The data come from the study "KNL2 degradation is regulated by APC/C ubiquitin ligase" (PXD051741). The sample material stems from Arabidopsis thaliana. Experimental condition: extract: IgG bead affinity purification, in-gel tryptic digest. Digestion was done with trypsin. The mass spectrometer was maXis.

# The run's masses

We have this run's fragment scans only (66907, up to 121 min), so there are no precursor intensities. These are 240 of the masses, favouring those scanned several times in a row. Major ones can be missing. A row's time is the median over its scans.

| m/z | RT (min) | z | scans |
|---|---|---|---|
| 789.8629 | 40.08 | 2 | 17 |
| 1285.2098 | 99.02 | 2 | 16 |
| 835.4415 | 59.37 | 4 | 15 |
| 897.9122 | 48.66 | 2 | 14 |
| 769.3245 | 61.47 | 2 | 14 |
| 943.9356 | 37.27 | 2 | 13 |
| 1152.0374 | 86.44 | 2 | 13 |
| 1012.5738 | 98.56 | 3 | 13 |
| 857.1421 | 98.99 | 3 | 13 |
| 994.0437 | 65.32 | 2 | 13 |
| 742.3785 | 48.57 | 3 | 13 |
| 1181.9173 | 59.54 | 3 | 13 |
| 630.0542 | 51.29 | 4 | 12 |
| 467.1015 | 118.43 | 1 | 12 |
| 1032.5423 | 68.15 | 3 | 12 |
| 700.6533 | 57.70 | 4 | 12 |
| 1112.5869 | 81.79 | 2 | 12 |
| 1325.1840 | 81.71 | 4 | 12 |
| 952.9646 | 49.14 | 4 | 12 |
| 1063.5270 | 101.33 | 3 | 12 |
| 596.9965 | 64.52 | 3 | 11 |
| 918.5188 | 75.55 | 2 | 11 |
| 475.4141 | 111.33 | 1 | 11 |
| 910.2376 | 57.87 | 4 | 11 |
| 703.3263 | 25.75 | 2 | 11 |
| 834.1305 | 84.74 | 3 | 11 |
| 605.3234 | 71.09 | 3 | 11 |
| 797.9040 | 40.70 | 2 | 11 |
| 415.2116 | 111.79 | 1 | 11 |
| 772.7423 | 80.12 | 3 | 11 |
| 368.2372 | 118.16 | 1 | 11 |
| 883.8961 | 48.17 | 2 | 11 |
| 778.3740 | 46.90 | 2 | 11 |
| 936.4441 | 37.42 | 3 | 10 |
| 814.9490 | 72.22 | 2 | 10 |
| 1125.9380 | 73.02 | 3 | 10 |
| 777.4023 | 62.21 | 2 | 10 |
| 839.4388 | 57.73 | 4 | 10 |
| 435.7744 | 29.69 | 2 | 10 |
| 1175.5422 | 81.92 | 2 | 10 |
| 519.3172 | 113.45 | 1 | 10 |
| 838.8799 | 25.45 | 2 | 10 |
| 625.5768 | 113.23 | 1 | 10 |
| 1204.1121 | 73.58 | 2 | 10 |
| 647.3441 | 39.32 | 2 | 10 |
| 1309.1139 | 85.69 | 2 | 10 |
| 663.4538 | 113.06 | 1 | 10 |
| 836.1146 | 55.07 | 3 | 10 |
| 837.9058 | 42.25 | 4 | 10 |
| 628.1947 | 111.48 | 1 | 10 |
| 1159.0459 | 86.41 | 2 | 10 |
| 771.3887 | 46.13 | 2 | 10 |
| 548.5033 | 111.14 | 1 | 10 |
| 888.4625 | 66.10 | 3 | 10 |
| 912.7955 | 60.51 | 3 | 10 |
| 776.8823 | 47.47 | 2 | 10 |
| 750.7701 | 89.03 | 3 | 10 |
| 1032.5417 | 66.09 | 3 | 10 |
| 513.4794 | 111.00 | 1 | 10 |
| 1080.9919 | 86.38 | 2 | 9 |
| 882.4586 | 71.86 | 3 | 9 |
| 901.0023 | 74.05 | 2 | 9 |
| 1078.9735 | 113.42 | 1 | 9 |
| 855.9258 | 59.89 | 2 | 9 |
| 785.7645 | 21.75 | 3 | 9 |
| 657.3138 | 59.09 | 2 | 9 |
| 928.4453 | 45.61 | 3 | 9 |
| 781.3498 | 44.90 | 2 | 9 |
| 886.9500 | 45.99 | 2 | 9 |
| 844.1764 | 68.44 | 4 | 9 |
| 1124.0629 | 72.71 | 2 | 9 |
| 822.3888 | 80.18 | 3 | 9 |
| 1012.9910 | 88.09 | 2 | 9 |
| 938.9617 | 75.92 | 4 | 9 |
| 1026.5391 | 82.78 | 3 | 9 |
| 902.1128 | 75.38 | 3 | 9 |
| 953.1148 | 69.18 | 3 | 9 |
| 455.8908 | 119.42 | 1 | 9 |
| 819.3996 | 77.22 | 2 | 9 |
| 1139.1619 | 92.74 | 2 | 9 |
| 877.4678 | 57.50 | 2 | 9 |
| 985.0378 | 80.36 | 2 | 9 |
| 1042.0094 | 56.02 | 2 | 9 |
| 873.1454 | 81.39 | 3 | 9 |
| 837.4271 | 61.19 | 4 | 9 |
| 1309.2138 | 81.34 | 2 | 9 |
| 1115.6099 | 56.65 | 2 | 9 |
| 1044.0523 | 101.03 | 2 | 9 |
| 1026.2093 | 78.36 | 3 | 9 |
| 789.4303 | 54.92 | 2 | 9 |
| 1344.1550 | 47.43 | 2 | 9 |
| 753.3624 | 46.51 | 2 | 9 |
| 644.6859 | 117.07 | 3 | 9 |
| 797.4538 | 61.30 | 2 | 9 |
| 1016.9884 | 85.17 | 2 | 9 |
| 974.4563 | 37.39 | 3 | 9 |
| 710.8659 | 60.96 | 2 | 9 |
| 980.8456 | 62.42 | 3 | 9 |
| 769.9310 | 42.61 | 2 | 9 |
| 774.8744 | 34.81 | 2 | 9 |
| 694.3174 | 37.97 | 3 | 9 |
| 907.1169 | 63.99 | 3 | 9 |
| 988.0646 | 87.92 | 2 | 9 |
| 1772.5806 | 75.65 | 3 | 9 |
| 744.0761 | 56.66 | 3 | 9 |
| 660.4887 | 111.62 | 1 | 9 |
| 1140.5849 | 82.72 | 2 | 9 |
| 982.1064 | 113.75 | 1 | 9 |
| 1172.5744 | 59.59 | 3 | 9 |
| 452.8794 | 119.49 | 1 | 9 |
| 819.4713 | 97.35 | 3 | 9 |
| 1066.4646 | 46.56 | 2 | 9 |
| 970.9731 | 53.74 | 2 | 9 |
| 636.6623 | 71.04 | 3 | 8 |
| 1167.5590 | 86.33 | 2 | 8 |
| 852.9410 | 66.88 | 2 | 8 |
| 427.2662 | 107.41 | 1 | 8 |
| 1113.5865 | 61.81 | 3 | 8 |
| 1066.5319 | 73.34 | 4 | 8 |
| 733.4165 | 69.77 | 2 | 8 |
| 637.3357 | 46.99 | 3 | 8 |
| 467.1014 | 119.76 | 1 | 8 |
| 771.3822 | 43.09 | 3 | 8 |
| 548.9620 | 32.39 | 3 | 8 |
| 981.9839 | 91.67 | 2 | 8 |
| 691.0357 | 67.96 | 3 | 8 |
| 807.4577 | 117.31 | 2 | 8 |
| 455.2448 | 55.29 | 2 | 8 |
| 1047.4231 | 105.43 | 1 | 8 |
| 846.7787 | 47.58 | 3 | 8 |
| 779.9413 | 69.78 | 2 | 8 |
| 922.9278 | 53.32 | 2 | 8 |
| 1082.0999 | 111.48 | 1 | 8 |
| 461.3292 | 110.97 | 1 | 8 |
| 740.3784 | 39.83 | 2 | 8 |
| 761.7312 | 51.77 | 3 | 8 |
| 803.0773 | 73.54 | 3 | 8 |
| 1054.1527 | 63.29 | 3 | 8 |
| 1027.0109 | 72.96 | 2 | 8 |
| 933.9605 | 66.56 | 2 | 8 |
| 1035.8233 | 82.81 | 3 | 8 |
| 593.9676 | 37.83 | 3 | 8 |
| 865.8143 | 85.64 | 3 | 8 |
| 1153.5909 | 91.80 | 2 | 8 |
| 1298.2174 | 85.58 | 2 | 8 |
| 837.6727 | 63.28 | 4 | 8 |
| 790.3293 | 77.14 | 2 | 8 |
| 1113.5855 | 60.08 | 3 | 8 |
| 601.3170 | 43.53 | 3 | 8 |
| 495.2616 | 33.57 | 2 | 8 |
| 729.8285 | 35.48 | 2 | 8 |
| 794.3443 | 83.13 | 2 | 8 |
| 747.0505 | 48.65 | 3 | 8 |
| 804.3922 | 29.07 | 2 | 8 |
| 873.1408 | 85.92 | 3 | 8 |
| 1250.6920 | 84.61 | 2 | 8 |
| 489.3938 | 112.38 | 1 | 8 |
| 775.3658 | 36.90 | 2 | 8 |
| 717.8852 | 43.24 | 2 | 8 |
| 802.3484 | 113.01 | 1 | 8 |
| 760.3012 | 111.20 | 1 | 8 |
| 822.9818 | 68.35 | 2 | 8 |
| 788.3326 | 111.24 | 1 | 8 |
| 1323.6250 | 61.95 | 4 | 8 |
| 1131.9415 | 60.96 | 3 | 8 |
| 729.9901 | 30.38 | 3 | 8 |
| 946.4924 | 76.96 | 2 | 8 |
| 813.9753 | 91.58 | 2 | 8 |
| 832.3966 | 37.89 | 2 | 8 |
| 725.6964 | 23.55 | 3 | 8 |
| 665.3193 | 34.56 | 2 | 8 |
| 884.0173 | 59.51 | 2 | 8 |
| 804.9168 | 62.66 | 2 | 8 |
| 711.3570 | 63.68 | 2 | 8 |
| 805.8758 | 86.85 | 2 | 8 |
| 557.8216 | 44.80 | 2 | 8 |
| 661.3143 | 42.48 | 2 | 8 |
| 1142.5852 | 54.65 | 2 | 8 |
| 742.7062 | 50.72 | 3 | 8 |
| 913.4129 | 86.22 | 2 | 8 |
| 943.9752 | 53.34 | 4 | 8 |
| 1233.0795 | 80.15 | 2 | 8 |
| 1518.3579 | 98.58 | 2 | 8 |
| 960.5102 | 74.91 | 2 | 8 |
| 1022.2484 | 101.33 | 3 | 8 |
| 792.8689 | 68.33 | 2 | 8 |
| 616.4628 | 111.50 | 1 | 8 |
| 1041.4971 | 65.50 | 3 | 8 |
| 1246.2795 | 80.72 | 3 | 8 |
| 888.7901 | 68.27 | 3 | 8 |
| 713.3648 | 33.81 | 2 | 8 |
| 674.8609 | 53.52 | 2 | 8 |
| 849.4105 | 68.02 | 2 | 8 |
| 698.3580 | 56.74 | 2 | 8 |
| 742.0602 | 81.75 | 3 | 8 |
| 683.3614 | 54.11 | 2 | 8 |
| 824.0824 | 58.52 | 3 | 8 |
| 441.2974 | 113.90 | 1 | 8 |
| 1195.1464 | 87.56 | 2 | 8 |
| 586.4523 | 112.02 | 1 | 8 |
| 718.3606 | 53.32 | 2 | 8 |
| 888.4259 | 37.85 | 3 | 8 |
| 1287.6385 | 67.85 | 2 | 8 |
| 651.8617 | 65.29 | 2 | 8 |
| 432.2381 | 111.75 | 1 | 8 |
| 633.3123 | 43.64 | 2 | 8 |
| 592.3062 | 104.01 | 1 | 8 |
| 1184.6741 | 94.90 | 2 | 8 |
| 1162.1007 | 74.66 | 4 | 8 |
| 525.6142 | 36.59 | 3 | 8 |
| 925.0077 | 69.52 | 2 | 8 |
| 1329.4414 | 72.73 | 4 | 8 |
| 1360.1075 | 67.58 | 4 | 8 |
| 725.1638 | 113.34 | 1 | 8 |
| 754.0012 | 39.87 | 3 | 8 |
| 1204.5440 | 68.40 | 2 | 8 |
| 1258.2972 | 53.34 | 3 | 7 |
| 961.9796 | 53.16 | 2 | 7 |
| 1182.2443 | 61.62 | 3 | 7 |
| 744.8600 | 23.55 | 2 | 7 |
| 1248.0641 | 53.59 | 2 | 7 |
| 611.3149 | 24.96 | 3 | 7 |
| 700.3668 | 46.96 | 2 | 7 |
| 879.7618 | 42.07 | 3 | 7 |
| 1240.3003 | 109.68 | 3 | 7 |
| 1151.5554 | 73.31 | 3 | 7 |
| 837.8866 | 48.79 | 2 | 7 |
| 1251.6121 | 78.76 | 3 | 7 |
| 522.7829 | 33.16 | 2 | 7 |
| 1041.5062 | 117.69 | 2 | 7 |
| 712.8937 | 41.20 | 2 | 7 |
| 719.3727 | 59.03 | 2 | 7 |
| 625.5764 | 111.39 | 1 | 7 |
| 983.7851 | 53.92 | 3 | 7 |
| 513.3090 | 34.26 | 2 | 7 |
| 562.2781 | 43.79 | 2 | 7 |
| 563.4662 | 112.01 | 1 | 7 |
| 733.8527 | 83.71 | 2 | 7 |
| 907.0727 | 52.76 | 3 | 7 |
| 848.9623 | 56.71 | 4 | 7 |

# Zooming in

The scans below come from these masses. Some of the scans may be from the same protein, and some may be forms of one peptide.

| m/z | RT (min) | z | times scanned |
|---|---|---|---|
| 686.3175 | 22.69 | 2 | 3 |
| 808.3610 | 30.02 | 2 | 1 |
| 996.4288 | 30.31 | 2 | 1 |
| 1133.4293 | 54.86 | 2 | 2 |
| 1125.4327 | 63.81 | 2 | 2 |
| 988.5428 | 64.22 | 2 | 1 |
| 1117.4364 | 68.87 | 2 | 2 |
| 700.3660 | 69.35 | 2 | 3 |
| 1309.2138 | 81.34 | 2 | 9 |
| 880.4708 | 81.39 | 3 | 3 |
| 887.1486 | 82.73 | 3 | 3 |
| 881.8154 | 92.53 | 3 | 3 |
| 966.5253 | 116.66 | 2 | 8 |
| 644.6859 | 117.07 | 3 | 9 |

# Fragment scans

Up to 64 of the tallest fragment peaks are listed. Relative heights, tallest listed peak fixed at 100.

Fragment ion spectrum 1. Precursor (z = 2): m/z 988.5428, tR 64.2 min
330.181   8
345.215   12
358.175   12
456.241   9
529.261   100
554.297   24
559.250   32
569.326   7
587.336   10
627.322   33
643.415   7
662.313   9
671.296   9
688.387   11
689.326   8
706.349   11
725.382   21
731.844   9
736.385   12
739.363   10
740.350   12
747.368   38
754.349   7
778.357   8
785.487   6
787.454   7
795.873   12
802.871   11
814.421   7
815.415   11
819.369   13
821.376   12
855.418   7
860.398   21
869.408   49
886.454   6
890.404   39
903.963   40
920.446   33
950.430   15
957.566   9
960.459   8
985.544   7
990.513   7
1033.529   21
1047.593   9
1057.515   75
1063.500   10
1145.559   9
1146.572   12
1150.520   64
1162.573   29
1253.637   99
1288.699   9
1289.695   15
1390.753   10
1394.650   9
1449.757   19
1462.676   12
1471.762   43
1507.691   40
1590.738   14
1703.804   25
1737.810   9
Potential peptides:
1) SVSSLLTTTEAVVTEIPTK (tentative, 55%)
Labelled peaks: y(3) = 345.215, b(5)-H2O = 456.241, b(6)-H2O = 569.326, b(6) = 587.336, b(7) = 688.387, y(7) = 787.454, y(9) = 957.566, b(13) = 1288.699

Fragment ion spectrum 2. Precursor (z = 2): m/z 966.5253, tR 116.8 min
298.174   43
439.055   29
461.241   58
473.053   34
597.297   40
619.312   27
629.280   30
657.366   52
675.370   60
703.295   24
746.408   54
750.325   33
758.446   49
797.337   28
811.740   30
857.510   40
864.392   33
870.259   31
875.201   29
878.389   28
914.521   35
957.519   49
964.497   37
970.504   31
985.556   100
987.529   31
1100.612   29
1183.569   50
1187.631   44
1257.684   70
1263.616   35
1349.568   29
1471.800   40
Potential peptides:
1) TPVYTIASNAGVEGAVVVGK (good, 90%)
Labelled peaks: b(3) = 298.174, b(4) = 461.241, b(6)-H2O = 657.366, b(6) = 675.370, b(7) = 746.408, y(8) = 758.446, y(9) = 857.510, y(10) = 914.521, p-H2O 2+ = 957.519, y(11) = 985.556, y(14) = 1257.684, y(16) = 1471.800

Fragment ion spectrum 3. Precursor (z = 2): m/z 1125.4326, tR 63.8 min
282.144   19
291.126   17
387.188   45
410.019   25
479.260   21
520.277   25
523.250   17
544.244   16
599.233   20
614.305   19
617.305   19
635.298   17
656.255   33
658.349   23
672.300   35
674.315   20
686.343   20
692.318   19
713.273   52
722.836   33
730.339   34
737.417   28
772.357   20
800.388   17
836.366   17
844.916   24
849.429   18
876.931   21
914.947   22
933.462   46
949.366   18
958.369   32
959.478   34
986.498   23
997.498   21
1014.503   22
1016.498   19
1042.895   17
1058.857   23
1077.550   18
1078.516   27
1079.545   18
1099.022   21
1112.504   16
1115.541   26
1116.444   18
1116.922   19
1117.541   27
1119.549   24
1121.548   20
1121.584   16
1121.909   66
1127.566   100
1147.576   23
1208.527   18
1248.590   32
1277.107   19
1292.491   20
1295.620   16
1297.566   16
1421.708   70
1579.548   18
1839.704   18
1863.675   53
Potential peptides:
1) EVASPGMGGGGM(+15.99)GGMGGMGGMGGMGF (tentative, 50%)
2) EVASPGMGGGGMGGM(+15.99)GGMGGMGGMGF (speculative, 35%)
Labelled peaks for the leading candidate: b(3)-H2O = 282.144, b(4) = 387.188, b(6)-H2O = 523.250, y(6) = 599.233, y(7) = 656.255, b(7) = 672.300, y(8) = 713.273, y(11) = 958.369, p-H2O 2+ = 1116.444, p-NH3 2+ = 1116.922, b(15) = 1292.491, b(22) = 1839.704, y(22) = 1863.675

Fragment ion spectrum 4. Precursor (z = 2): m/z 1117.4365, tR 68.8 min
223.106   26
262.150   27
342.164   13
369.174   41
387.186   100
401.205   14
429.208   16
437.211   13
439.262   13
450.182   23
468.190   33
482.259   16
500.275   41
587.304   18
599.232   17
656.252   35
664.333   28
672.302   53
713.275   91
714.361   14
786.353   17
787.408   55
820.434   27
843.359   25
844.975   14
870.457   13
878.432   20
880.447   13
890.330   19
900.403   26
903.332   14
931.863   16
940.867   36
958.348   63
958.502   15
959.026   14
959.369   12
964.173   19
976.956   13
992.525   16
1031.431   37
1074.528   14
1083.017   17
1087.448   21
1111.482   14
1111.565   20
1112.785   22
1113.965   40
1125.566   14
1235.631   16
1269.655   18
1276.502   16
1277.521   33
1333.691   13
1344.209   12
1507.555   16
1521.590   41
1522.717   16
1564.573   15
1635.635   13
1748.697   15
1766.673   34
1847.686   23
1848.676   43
Potential peptides:
1) EVASPGMGGGGMGGMGGMGGMGGMGF (good, 90%)
Labelled peaks: y(2) = 223.106, b(4)-H2O = 369.174, b(4) = 387.186, y(5) = 468.190, y(6) = 599.232, y(7) = 656.252, b(7) = 672.302, y(8) = 713.275, b(9) = 786.353, b(10) = 843.359, y(11) = 958.348, b(12) = 1031.431, b(15) = 1276.502, b(18) = 1521.590, b(20) = 1635.635, b(21) = 1766.673, y(22) = 1847.686, y(22) M+1 = 1848.676

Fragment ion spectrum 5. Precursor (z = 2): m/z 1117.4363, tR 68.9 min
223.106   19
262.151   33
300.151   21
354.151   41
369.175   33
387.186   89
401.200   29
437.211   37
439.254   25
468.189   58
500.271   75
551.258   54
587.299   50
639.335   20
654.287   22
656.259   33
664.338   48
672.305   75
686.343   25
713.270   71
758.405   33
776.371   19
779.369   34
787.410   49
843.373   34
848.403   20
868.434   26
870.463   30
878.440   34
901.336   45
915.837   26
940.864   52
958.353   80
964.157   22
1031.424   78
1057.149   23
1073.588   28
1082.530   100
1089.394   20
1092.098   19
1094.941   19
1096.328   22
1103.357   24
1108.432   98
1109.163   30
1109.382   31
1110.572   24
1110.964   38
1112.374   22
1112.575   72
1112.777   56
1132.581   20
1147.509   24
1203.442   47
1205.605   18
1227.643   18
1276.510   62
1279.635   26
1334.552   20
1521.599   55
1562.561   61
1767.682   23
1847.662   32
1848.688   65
The same precursor as scan 4 and at about the same time. Shared peaks include that scan's b(15), b(18), y(2), y(5), y(7), y(8), y(11) and y(22).
Potential peptides:
1) EVASPGMGGGGMGGMGGMGGMGGMGF (firm, 99%)
Labelled peaks: y(2) = 223.106, b(3) = 300.151, y(3) = 354.151, b(4)-H2O = 369.175, b(4) = 387.186, y(5) = 468.189, b(7)-H2O = 654.287, y(7) = 656.259, b(7) = 672.305, y(8) = 713.270, b(10) = 843.373, y(10) = 901.336, y(11) = 958.353, b(12) = 1031.424, y(12) = 1089.394, p-H2O 2+ = 1108.432, y(14) = 1203.442, b(15) = 1276.510, b(18) = 1521.599, y(19) = 1562.561, y(22) = 1847.662

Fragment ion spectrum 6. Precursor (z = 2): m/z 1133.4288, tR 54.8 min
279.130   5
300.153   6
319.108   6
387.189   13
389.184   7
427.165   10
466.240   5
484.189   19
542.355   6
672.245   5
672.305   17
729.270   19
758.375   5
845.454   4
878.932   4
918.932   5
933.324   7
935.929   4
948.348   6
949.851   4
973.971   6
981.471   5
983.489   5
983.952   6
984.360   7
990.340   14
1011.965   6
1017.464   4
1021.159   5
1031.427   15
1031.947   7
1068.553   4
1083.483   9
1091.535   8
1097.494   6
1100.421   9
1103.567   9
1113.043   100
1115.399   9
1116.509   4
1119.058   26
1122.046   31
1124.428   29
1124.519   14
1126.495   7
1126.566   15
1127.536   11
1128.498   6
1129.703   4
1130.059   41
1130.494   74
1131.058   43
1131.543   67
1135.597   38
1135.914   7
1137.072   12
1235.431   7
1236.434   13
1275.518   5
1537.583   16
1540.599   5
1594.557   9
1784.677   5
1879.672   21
Relative to scan 4, this peptide measures about 31.98 Da heavier. Recurring here: that scan's b(4), b(7) and b(12). Moved by the same mass: scan 4's y(11) to 990.340, y(22) to 1879.672.
Potential peptides:
1) EVASPGMGGGGMGGMGGM(+15.99)GGMGGM(+15.99)GF (good, 90%)
Labelled peaks: b(3) = 300.153, int(GGM(+15.99)G) = 319.108, b(4) = 387.189, y(4) = 427.165, y(5) = 484.189, y(7) = 672.245, b(7) = 672.305, y(8) = 729.270, y(10) = 933.324, y(11) = 990.340, b(12) = 1031.427, p-H2O 2+ = 1124.428, y(14) = 1235.431, b(18) = 1537.583, y(19) = 1594.557, y(22) = 1879.672

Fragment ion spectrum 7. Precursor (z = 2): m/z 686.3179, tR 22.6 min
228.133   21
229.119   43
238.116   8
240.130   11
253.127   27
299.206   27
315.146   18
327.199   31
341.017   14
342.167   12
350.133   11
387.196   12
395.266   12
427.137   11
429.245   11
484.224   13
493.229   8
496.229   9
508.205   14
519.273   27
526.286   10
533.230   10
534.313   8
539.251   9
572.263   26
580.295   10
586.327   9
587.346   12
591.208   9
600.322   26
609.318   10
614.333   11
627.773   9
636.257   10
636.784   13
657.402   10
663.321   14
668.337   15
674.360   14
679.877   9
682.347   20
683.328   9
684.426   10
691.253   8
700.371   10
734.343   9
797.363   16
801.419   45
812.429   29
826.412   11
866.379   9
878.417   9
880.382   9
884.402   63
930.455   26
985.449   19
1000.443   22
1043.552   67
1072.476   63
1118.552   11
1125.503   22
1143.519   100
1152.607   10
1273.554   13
Potential peptides:
1) VEASTSDYDKEK (firm, 99%)
Labelled peaks: b(2) = 229.119, y(8)-H2O 2+ = 484.224, y(8) 2+ = 493.229, y(4) = 519.273, y(10) 2+ = 572.263, y(11)-H2O 2+ = 627.773, y(11) 2+ = 636.784, y(5) = 682.347, y(6) = 797.363, y(7) = 884.402, y(8) = 985.449, y(9) = 1072.476, y(10)-H2O = 1125.503, y(10) = 1143.519

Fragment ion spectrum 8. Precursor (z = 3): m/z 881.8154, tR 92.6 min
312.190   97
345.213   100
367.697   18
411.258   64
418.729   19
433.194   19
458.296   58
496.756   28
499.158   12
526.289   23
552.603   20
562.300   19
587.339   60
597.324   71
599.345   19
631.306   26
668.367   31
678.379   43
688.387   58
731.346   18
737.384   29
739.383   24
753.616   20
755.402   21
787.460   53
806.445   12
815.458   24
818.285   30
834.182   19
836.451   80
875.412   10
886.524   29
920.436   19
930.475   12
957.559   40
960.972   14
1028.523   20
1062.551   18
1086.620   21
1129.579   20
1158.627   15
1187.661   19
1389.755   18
Potential peptides:
1) (+26.02)-TALVDAASVSSLLTTTEAVVTEIPTK (good, 90%)
Labelled peaks: b(3) = 312.190, y(3) = 345.213, b(4) = 411.258, int(TTTE) = 433.194, y(4) = 458.296, b(5) = 526.289, y(5) = 587.339, b(6) = 597.324, b(7) = 668.367, y(6) = 688.387, b(8)-H2O = 737.384, b(8) = 755.402, y(7) = 787.460, b(9)-H2O = 836.451, y(8) = 886.524, y(9) = 957.559, b(11) = 1028.523, y(10) = 1086.620, y(11) = 1187.661, y(13) = 1389.755

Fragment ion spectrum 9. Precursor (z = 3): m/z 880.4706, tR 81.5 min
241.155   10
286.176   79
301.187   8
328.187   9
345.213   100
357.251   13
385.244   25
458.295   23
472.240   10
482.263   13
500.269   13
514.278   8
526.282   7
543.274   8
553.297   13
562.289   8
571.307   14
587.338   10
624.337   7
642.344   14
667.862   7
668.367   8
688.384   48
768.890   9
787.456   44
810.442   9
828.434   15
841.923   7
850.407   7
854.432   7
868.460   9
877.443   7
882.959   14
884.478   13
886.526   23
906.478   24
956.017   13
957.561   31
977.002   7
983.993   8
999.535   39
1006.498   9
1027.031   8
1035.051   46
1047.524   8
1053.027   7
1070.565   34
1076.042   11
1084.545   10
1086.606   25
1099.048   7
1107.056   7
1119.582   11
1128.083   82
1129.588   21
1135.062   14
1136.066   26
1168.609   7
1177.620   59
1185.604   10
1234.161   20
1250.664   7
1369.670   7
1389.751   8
Potential peptides: unknown

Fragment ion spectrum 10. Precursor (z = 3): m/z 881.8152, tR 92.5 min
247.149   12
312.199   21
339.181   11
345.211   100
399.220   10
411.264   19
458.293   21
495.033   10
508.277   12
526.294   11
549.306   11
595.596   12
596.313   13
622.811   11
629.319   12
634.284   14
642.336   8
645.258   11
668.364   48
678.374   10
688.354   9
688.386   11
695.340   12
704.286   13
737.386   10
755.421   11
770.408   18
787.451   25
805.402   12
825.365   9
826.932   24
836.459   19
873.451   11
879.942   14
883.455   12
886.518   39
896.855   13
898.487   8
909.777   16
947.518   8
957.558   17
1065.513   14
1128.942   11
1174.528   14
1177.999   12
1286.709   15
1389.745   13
Potential peptides:
1) (+26.02)-TALVDAASVSSLLTTTEAVVTEIPTK (speculative, 35%)
Labelled peaks: y(3) = 345.211, int(ALVD) = 399.220, b(4) = 411.264, y(4) = 458.293, b(5)-H2O = 508.277, b(5) = 526.294, b(7) = 668.364, y(6) = 688.386, b(8)-H2O = 737.386, y(7) = 787.451, b(9)-H2O = 836.459, y(8) = 886.518, y(9) = 957.558, y(13) = 1389.745

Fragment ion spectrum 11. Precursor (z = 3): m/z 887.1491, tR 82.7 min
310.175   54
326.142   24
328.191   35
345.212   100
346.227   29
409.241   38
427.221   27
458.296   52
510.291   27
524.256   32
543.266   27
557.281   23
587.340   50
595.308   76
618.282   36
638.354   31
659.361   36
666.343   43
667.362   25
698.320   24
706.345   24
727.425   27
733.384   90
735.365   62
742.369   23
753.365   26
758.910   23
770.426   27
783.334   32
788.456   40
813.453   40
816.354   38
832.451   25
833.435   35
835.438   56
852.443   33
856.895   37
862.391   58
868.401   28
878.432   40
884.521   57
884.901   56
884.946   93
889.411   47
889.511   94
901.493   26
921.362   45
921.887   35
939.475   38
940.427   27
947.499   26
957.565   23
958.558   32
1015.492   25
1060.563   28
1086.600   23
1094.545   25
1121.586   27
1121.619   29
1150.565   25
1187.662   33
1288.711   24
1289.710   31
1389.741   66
Potential peptides:
1) (+42.01)-TALVDAASVSSLLTTTEAVVTEIPTK (speculative, 35%)
Labelled peaks: b(3)-H2O = 310.175, b(3) = 328.191, y(3) = 345.212, b(4)-H2O = 409.241, y(4) = 458.296, y(5) = 587.340, b(6)-H2O = 595.308, b(7)-H2O = 666.343, b(8)-H2O = 753.365, y(7)-NH3 = 770.426, b(9)-H2O = 852.443, b(10)-H2O = 939.475, y(9) = 957.565, y(10) = 1086.600, y(11) = 1187.662, y(12) = 1288.711, y(12) M+1 = 1289.710, y(13) = 1389.741

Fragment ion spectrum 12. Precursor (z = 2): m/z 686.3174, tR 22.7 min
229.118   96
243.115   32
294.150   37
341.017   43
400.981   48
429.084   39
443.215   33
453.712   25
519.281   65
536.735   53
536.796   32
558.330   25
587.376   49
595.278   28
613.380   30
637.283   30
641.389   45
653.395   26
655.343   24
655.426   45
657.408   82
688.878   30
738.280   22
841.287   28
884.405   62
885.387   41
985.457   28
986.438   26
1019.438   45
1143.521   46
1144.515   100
Same precursor as scan 7 and at about the same time. The peaks in common include scan 7's b(2), y(4), y(7), y(8) and y(10).
Potential peptides:
1) VEASTSDYDKEK (good, 85%)
Labelled peaks: b(2) = 229.118, y(4) = 519.281, y(9) 2+ = 536.735, y(7) = 884.405, y(8) = 985.457, y(10) = 1143.521

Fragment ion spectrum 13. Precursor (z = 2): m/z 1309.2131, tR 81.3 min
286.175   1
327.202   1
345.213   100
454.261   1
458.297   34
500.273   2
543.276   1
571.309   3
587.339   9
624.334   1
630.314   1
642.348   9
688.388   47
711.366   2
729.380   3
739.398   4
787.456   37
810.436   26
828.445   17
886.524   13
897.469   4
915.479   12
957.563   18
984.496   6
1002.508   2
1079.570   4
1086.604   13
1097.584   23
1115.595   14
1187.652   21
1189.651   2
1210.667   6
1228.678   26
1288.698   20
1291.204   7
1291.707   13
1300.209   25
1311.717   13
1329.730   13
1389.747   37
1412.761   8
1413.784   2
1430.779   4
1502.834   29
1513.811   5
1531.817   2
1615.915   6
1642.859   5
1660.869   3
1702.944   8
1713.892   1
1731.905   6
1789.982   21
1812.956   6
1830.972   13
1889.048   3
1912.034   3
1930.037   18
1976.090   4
Against scan 8, this peptide measures about 26.01 Da lighter. Shared peaks include that scan's y(5), y(6), y(7), y(8), y(9), y(10), y(11) and y(13). Moved by the same mass: scan 8's b(3) to 286.175, b(5) to 500.273, b(6) to 571.309, b(7) to 642.348, b(8) to 729.380.
Potential peptides:
1) TALVDAASVSSLLTTTEAVVTEIPTK (firm, 99%)
Labelled peaks: b(3) = 286.175, y(3)-H2O = 327.202, y(3) = 345.213, y(4) = 458.297, b(5) = 500.273, b(6) = 571.309, y(5) = 587.339, b(7)-H2O = 624.334, b(7) = 642.348, y(6) = 688.388, b(8)-H2O = 711.366, b(8) = 729.380, y(7) = 787.456, b(9)-H2O = 810.436, b(9) = 828.445, y(8) = 886.524, b(10)-H2O = 897.469, b(10) = 915.479, y(9) = 957.563, b(11)-H2O = 984.496, b(11) = 1002.508, y(10) = 1086.604, b(12)-H2O = 1097.584, b(12) = 1115.595, y(11) = 1187.652, b(13)-H2O = 1210.667, b(13) = 1228.678, y(12) = 1288.698, p-H2O 2+ = 1300.209, b(14)-H2O = 1311.717, b(14) = 1329.730, y(13) = 1389.747, b(15)-H2O = 1412.761, b(15) = 1430.779, y(14) = 1502.834, b(16)-H2O = 1513.811, b(16) = 1531.817, y(15) = 1615.915, b(17)-H2O = 1642.859, b(17) = 1660.869, y(16) = 1702.944, b(18)-H2O = 1713.892, b(18) = 1731.905, y(17) = 1789.982, b(19)-H2O = 1812.956, b(19) = 1830.972, y(18) = 1889.048, b(20)-H2O = 1912.034, b(20) = 1930.037, y(19) = 1976.090

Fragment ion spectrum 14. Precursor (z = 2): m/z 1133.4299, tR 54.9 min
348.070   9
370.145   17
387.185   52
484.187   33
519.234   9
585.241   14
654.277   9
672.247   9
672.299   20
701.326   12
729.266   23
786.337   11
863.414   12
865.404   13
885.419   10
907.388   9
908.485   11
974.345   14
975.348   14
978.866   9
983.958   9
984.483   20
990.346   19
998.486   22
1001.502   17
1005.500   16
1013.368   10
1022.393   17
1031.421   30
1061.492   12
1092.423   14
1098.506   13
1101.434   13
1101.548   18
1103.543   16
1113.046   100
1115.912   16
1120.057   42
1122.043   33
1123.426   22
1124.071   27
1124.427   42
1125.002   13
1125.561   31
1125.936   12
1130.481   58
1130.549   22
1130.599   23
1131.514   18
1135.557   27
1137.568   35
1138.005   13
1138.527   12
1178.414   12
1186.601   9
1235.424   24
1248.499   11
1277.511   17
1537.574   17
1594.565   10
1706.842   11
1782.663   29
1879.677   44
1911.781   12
The same precursor as scan 6 and at about the same time. A modification may sit on another residue here, which would move the fragments between the two sites. The peaks in common include scan 6's b(12), b(18), y(5), y(7), y(8), y(14), y(19) and y(22).
Potential peptides:
1) EVASPGMGGGGMGGM(+15.99)GGMGGMGGM(+15.99)GF (fair, 65%)
2) EVASPGMGGGGMGGMGGM(+15.99)GGMGGM(+15.99)GF (speculative, 25%)
Labelled peaks for the leading candidate: y(3) = 370.145, b(4) = 387.185, y(5) = 484.187, b(7)-H2O = 654.277, y(7) = 672.247, b(7) = 672.299, y(8) = 729.266, b(9) = 786.337, y(11) = 974.345, y(11) M+1 = 975.348, b(12) = 1031.421, p-H2O 2+ = 1124.427, y(13) = 1178.414, y(14) = 1235.424, b(18) = 1537.574, y(19) = 1594.565, b(21) = 1782.663, y(22) = 1879.677

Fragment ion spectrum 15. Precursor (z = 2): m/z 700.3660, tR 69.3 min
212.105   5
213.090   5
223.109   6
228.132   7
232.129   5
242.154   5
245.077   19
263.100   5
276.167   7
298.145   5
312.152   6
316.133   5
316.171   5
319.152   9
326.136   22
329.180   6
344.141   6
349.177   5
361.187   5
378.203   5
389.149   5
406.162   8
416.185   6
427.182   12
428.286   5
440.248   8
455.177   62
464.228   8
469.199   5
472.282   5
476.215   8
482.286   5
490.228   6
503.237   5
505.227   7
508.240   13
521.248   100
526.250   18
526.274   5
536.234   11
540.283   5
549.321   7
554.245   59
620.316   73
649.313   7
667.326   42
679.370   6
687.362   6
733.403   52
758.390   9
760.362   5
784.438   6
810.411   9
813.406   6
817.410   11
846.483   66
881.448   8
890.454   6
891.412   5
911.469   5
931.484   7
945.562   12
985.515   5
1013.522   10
Potential peptides: unknown

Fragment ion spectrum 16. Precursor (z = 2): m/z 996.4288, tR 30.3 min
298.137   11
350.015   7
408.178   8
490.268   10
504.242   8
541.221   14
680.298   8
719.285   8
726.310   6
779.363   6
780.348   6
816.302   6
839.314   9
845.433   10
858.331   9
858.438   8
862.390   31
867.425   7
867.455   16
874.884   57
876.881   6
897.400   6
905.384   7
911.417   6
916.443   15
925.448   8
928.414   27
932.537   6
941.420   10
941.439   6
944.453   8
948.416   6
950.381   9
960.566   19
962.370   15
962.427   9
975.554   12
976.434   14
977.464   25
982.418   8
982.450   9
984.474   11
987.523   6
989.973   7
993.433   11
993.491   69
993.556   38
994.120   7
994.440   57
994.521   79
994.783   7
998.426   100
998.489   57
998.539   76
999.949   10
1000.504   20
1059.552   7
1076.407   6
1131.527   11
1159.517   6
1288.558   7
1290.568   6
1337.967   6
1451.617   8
Potential peptides:
1) NEPAEYEENPDSLNNEK (good, 90%)
Labelled peaks: y(4) = 504.242, b(5) = 541.221, y(12) 2+ = 726.310, b(7)-NH3 = 816.302, y(15) 2+ = 874.884, y(8) = 916.443, b(8) = 962.370, b(9) = 1076.407, y(10) = 1159.517, y(11) = 1288.558, y(12) = 1451.617

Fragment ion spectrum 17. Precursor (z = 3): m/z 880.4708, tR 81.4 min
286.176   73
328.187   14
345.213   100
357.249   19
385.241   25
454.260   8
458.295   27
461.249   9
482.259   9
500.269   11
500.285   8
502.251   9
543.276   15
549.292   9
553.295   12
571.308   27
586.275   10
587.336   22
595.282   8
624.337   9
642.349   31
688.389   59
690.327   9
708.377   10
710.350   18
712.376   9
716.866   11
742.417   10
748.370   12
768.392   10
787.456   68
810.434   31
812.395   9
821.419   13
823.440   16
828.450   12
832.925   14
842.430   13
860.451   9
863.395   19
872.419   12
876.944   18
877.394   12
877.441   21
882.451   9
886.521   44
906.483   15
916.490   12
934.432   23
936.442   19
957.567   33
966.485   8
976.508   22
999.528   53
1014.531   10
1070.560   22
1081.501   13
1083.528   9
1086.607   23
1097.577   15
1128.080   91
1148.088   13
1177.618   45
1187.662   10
Potential peptides: unidentified

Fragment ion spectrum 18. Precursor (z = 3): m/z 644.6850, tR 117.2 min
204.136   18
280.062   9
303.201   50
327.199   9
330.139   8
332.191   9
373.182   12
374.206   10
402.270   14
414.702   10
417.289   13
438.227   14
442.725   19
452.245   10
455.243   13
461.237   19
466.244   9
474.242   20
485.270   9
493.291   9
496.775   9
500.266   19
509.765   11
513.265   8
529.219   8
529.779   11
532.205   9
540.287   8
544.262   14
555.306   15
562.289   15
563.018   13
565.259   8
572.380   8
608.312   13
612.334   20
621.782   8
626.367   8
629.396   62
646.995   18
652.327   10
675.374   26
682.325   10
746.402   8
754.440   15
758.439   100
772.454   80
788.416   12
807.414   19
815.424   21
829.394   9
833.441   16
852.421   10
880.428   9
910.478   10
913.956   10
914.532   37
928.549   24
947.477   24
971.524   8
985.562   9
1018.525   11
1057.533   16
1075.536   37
Same neutral mass as scan 2, in a different charge state and at about the same time. Recurring here: scan 2's b(4), b(6), b(7), y(8), y(10) and y(11).
Potential peptides:
1) TPVYTIASNAGVEGAVVVGK (firm, 99%)
Labelled peaks: y(2) = 204.136, y(3) = 303.201, int(SNAG) = 330.139, y(4) = 402.270, b(4) = 461.237, y(11) 2+ = 493.291, b(5) = 562.289, y(6) = 572.380, y(7) = 629.396, b(6) = 675.374, b(7) = 746.402, y(8) = 758.439, b(8)-H2O = 815.424, b(8) = 833.441, y(10) = 914.532, b(9) = 947.477, y(11) = 985.562, b(10) = 1018.525, b(11)-H2O = 1057.533, b(11) = 1075.536

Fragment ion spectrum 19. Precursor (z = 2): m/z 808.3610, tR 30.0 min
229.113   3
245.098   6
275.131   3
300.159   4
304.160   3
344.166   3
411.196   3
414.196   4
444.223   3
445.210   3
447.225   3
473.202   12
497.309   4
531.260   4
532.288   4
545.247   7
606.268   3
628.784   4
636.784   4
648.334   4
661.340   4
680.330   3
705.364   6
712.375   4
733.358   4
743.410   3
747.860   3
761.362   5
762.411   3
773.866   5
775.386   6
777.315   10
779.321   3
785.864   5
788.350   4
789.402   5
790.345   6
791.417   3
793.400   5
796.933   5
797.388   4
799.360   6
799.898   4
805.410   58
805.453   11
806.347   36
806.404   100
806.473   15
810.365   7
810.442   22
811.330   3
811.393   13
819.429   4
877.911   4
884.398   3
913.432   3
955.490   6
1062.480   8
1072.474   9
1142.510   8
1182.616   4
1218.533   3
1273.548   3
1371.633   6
Potential peptides:
1) (+26.02)-SMVEASTSDYDKEK (speculative, 25%)
Labelled peaks: b(2) = 245.098, b(3) = 344.166, a(4) = 445.210, b(4) = 473.202, y(11) 2+ = 636.784, p-H2O 2+ = 799.360, y(7) = 884.398, y(9) = 1072.474, y(12) = 1371.633

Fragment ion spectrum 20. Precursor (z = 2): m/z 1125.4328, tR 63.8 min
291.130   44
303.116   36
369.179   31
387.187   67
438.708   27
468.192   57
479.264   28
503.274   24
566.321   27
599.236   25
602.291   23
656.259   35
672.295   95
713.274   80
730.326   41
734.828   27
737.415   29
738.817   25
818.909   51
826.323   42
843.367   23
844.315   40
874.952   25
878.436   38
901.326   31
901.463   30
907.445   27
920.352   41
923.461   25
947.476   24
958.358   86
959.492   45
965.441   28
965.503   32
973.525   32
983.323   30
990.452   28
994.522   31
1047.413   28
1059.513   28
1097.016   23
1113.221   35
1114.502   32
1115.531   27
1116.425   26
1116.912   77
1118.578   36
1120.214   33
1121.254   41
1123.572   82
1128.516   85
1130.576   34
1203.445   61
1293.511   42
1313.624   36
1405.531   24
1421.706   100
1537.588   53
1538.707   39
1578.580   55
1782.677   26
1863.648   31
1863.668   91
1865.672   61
Relative to scan 6, the neutral mass is about 15.99 Da lighter. Recurring here: scan 6's b(4), b(7) and b(18). Moved by the same mass: that scan's y(5) to 468.192, y(7) to 656.259, y(8) to 713.274, y(19) to 1578.580, y(22) to 1863.668.
Potential peptides:
1) EVASPGMGGGGM(+15.99)GGMGGMGGMGGMGF (good, 85%)
Labelled peaks: b(4)-H2O = 369.179, b(4) = 387.187, y(5) = 468.192, y(6) = 599.236, y(7) = 656.259, b(7) = 672.295, y(8) = 713.274, b(10) = 843.367, y(9) = 844.315, y(10) = 901.326, y(11) = 958.358, b(12) = 1047.413, p-H2O 2+ = 1116.425, p-NH3 2+ = 1116.912, y(14) = 1203.445, b(18) = 1537.588, y(19) = 1578.580, b(21) = 1782.677, y(22) = 1863.668

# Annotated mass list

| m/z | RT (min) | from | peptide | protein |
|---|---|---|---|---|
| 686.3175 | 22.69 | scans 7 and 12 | VEASTSDYDKEK | At2g33210 |
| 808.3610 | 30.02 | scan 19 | (+26.02)-SMVEASTSDYDKEK (only a guess) | At2g33210, if the peptide is right |
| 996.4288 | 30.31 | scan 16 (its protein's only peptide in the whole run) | NEPAEYEENPDSLNNEK | ARP5 (rests on one peptide) |
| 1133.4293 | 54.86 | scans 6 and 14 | EVASPGMGGGGMGGMGGM(+15.99)GGMGGM(+15.99)GF | At2g33210 |
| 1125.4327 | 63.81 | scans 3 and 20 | EVASPGMGGGGM(+15.99)GGMGGMGGMGGMGF | At2g33210 |
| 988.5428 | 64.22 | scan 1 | SVSSLLTTTEAVVTEIPTK (uncertain) | At2g33210, if the peptide is right |
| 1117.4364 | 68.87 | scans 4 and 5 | EVASPGMGGGGMGGMGGMGGMGGMGF | At2g33210 |
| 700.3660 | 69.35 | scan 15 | no label | - |
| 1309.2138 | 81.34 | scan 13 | TALVDAASVSSLLTTTEAVVTEIPTK | At2g33210 |
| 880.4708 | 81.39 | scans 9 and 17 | no label | - |
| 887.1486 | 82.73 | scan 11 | (+42.01)-TALVDAASVSSLLTTTEAVVTEIPTK (only a guess) | At2g33210, if the peptide is right |
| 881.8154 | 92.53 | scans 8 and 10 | (+26.02)-TALVDAASVSSLLTTTEAVVTEIPTK | At2g33210 |
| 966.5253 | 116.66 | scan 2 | TPVYTIASNAGVEGAVVVGK | At2g33210 |
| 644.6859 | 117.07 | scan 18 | TPVYTIASNAGVEGAVVVGK | At2g33210 |

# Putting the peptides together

- Scans 2, 3, 4, 5, 6, 7, 8, 12, 13, 14, 18 and 20: 4 peptides of Chaperonin CPN60-like 1, mitochondrial (At2g33210, Q8L7B5). These scans cover residues 384-395, 480-499 and 534-585 of its 585 residues. Scans 1, 10, 11 and 19 may belong here too.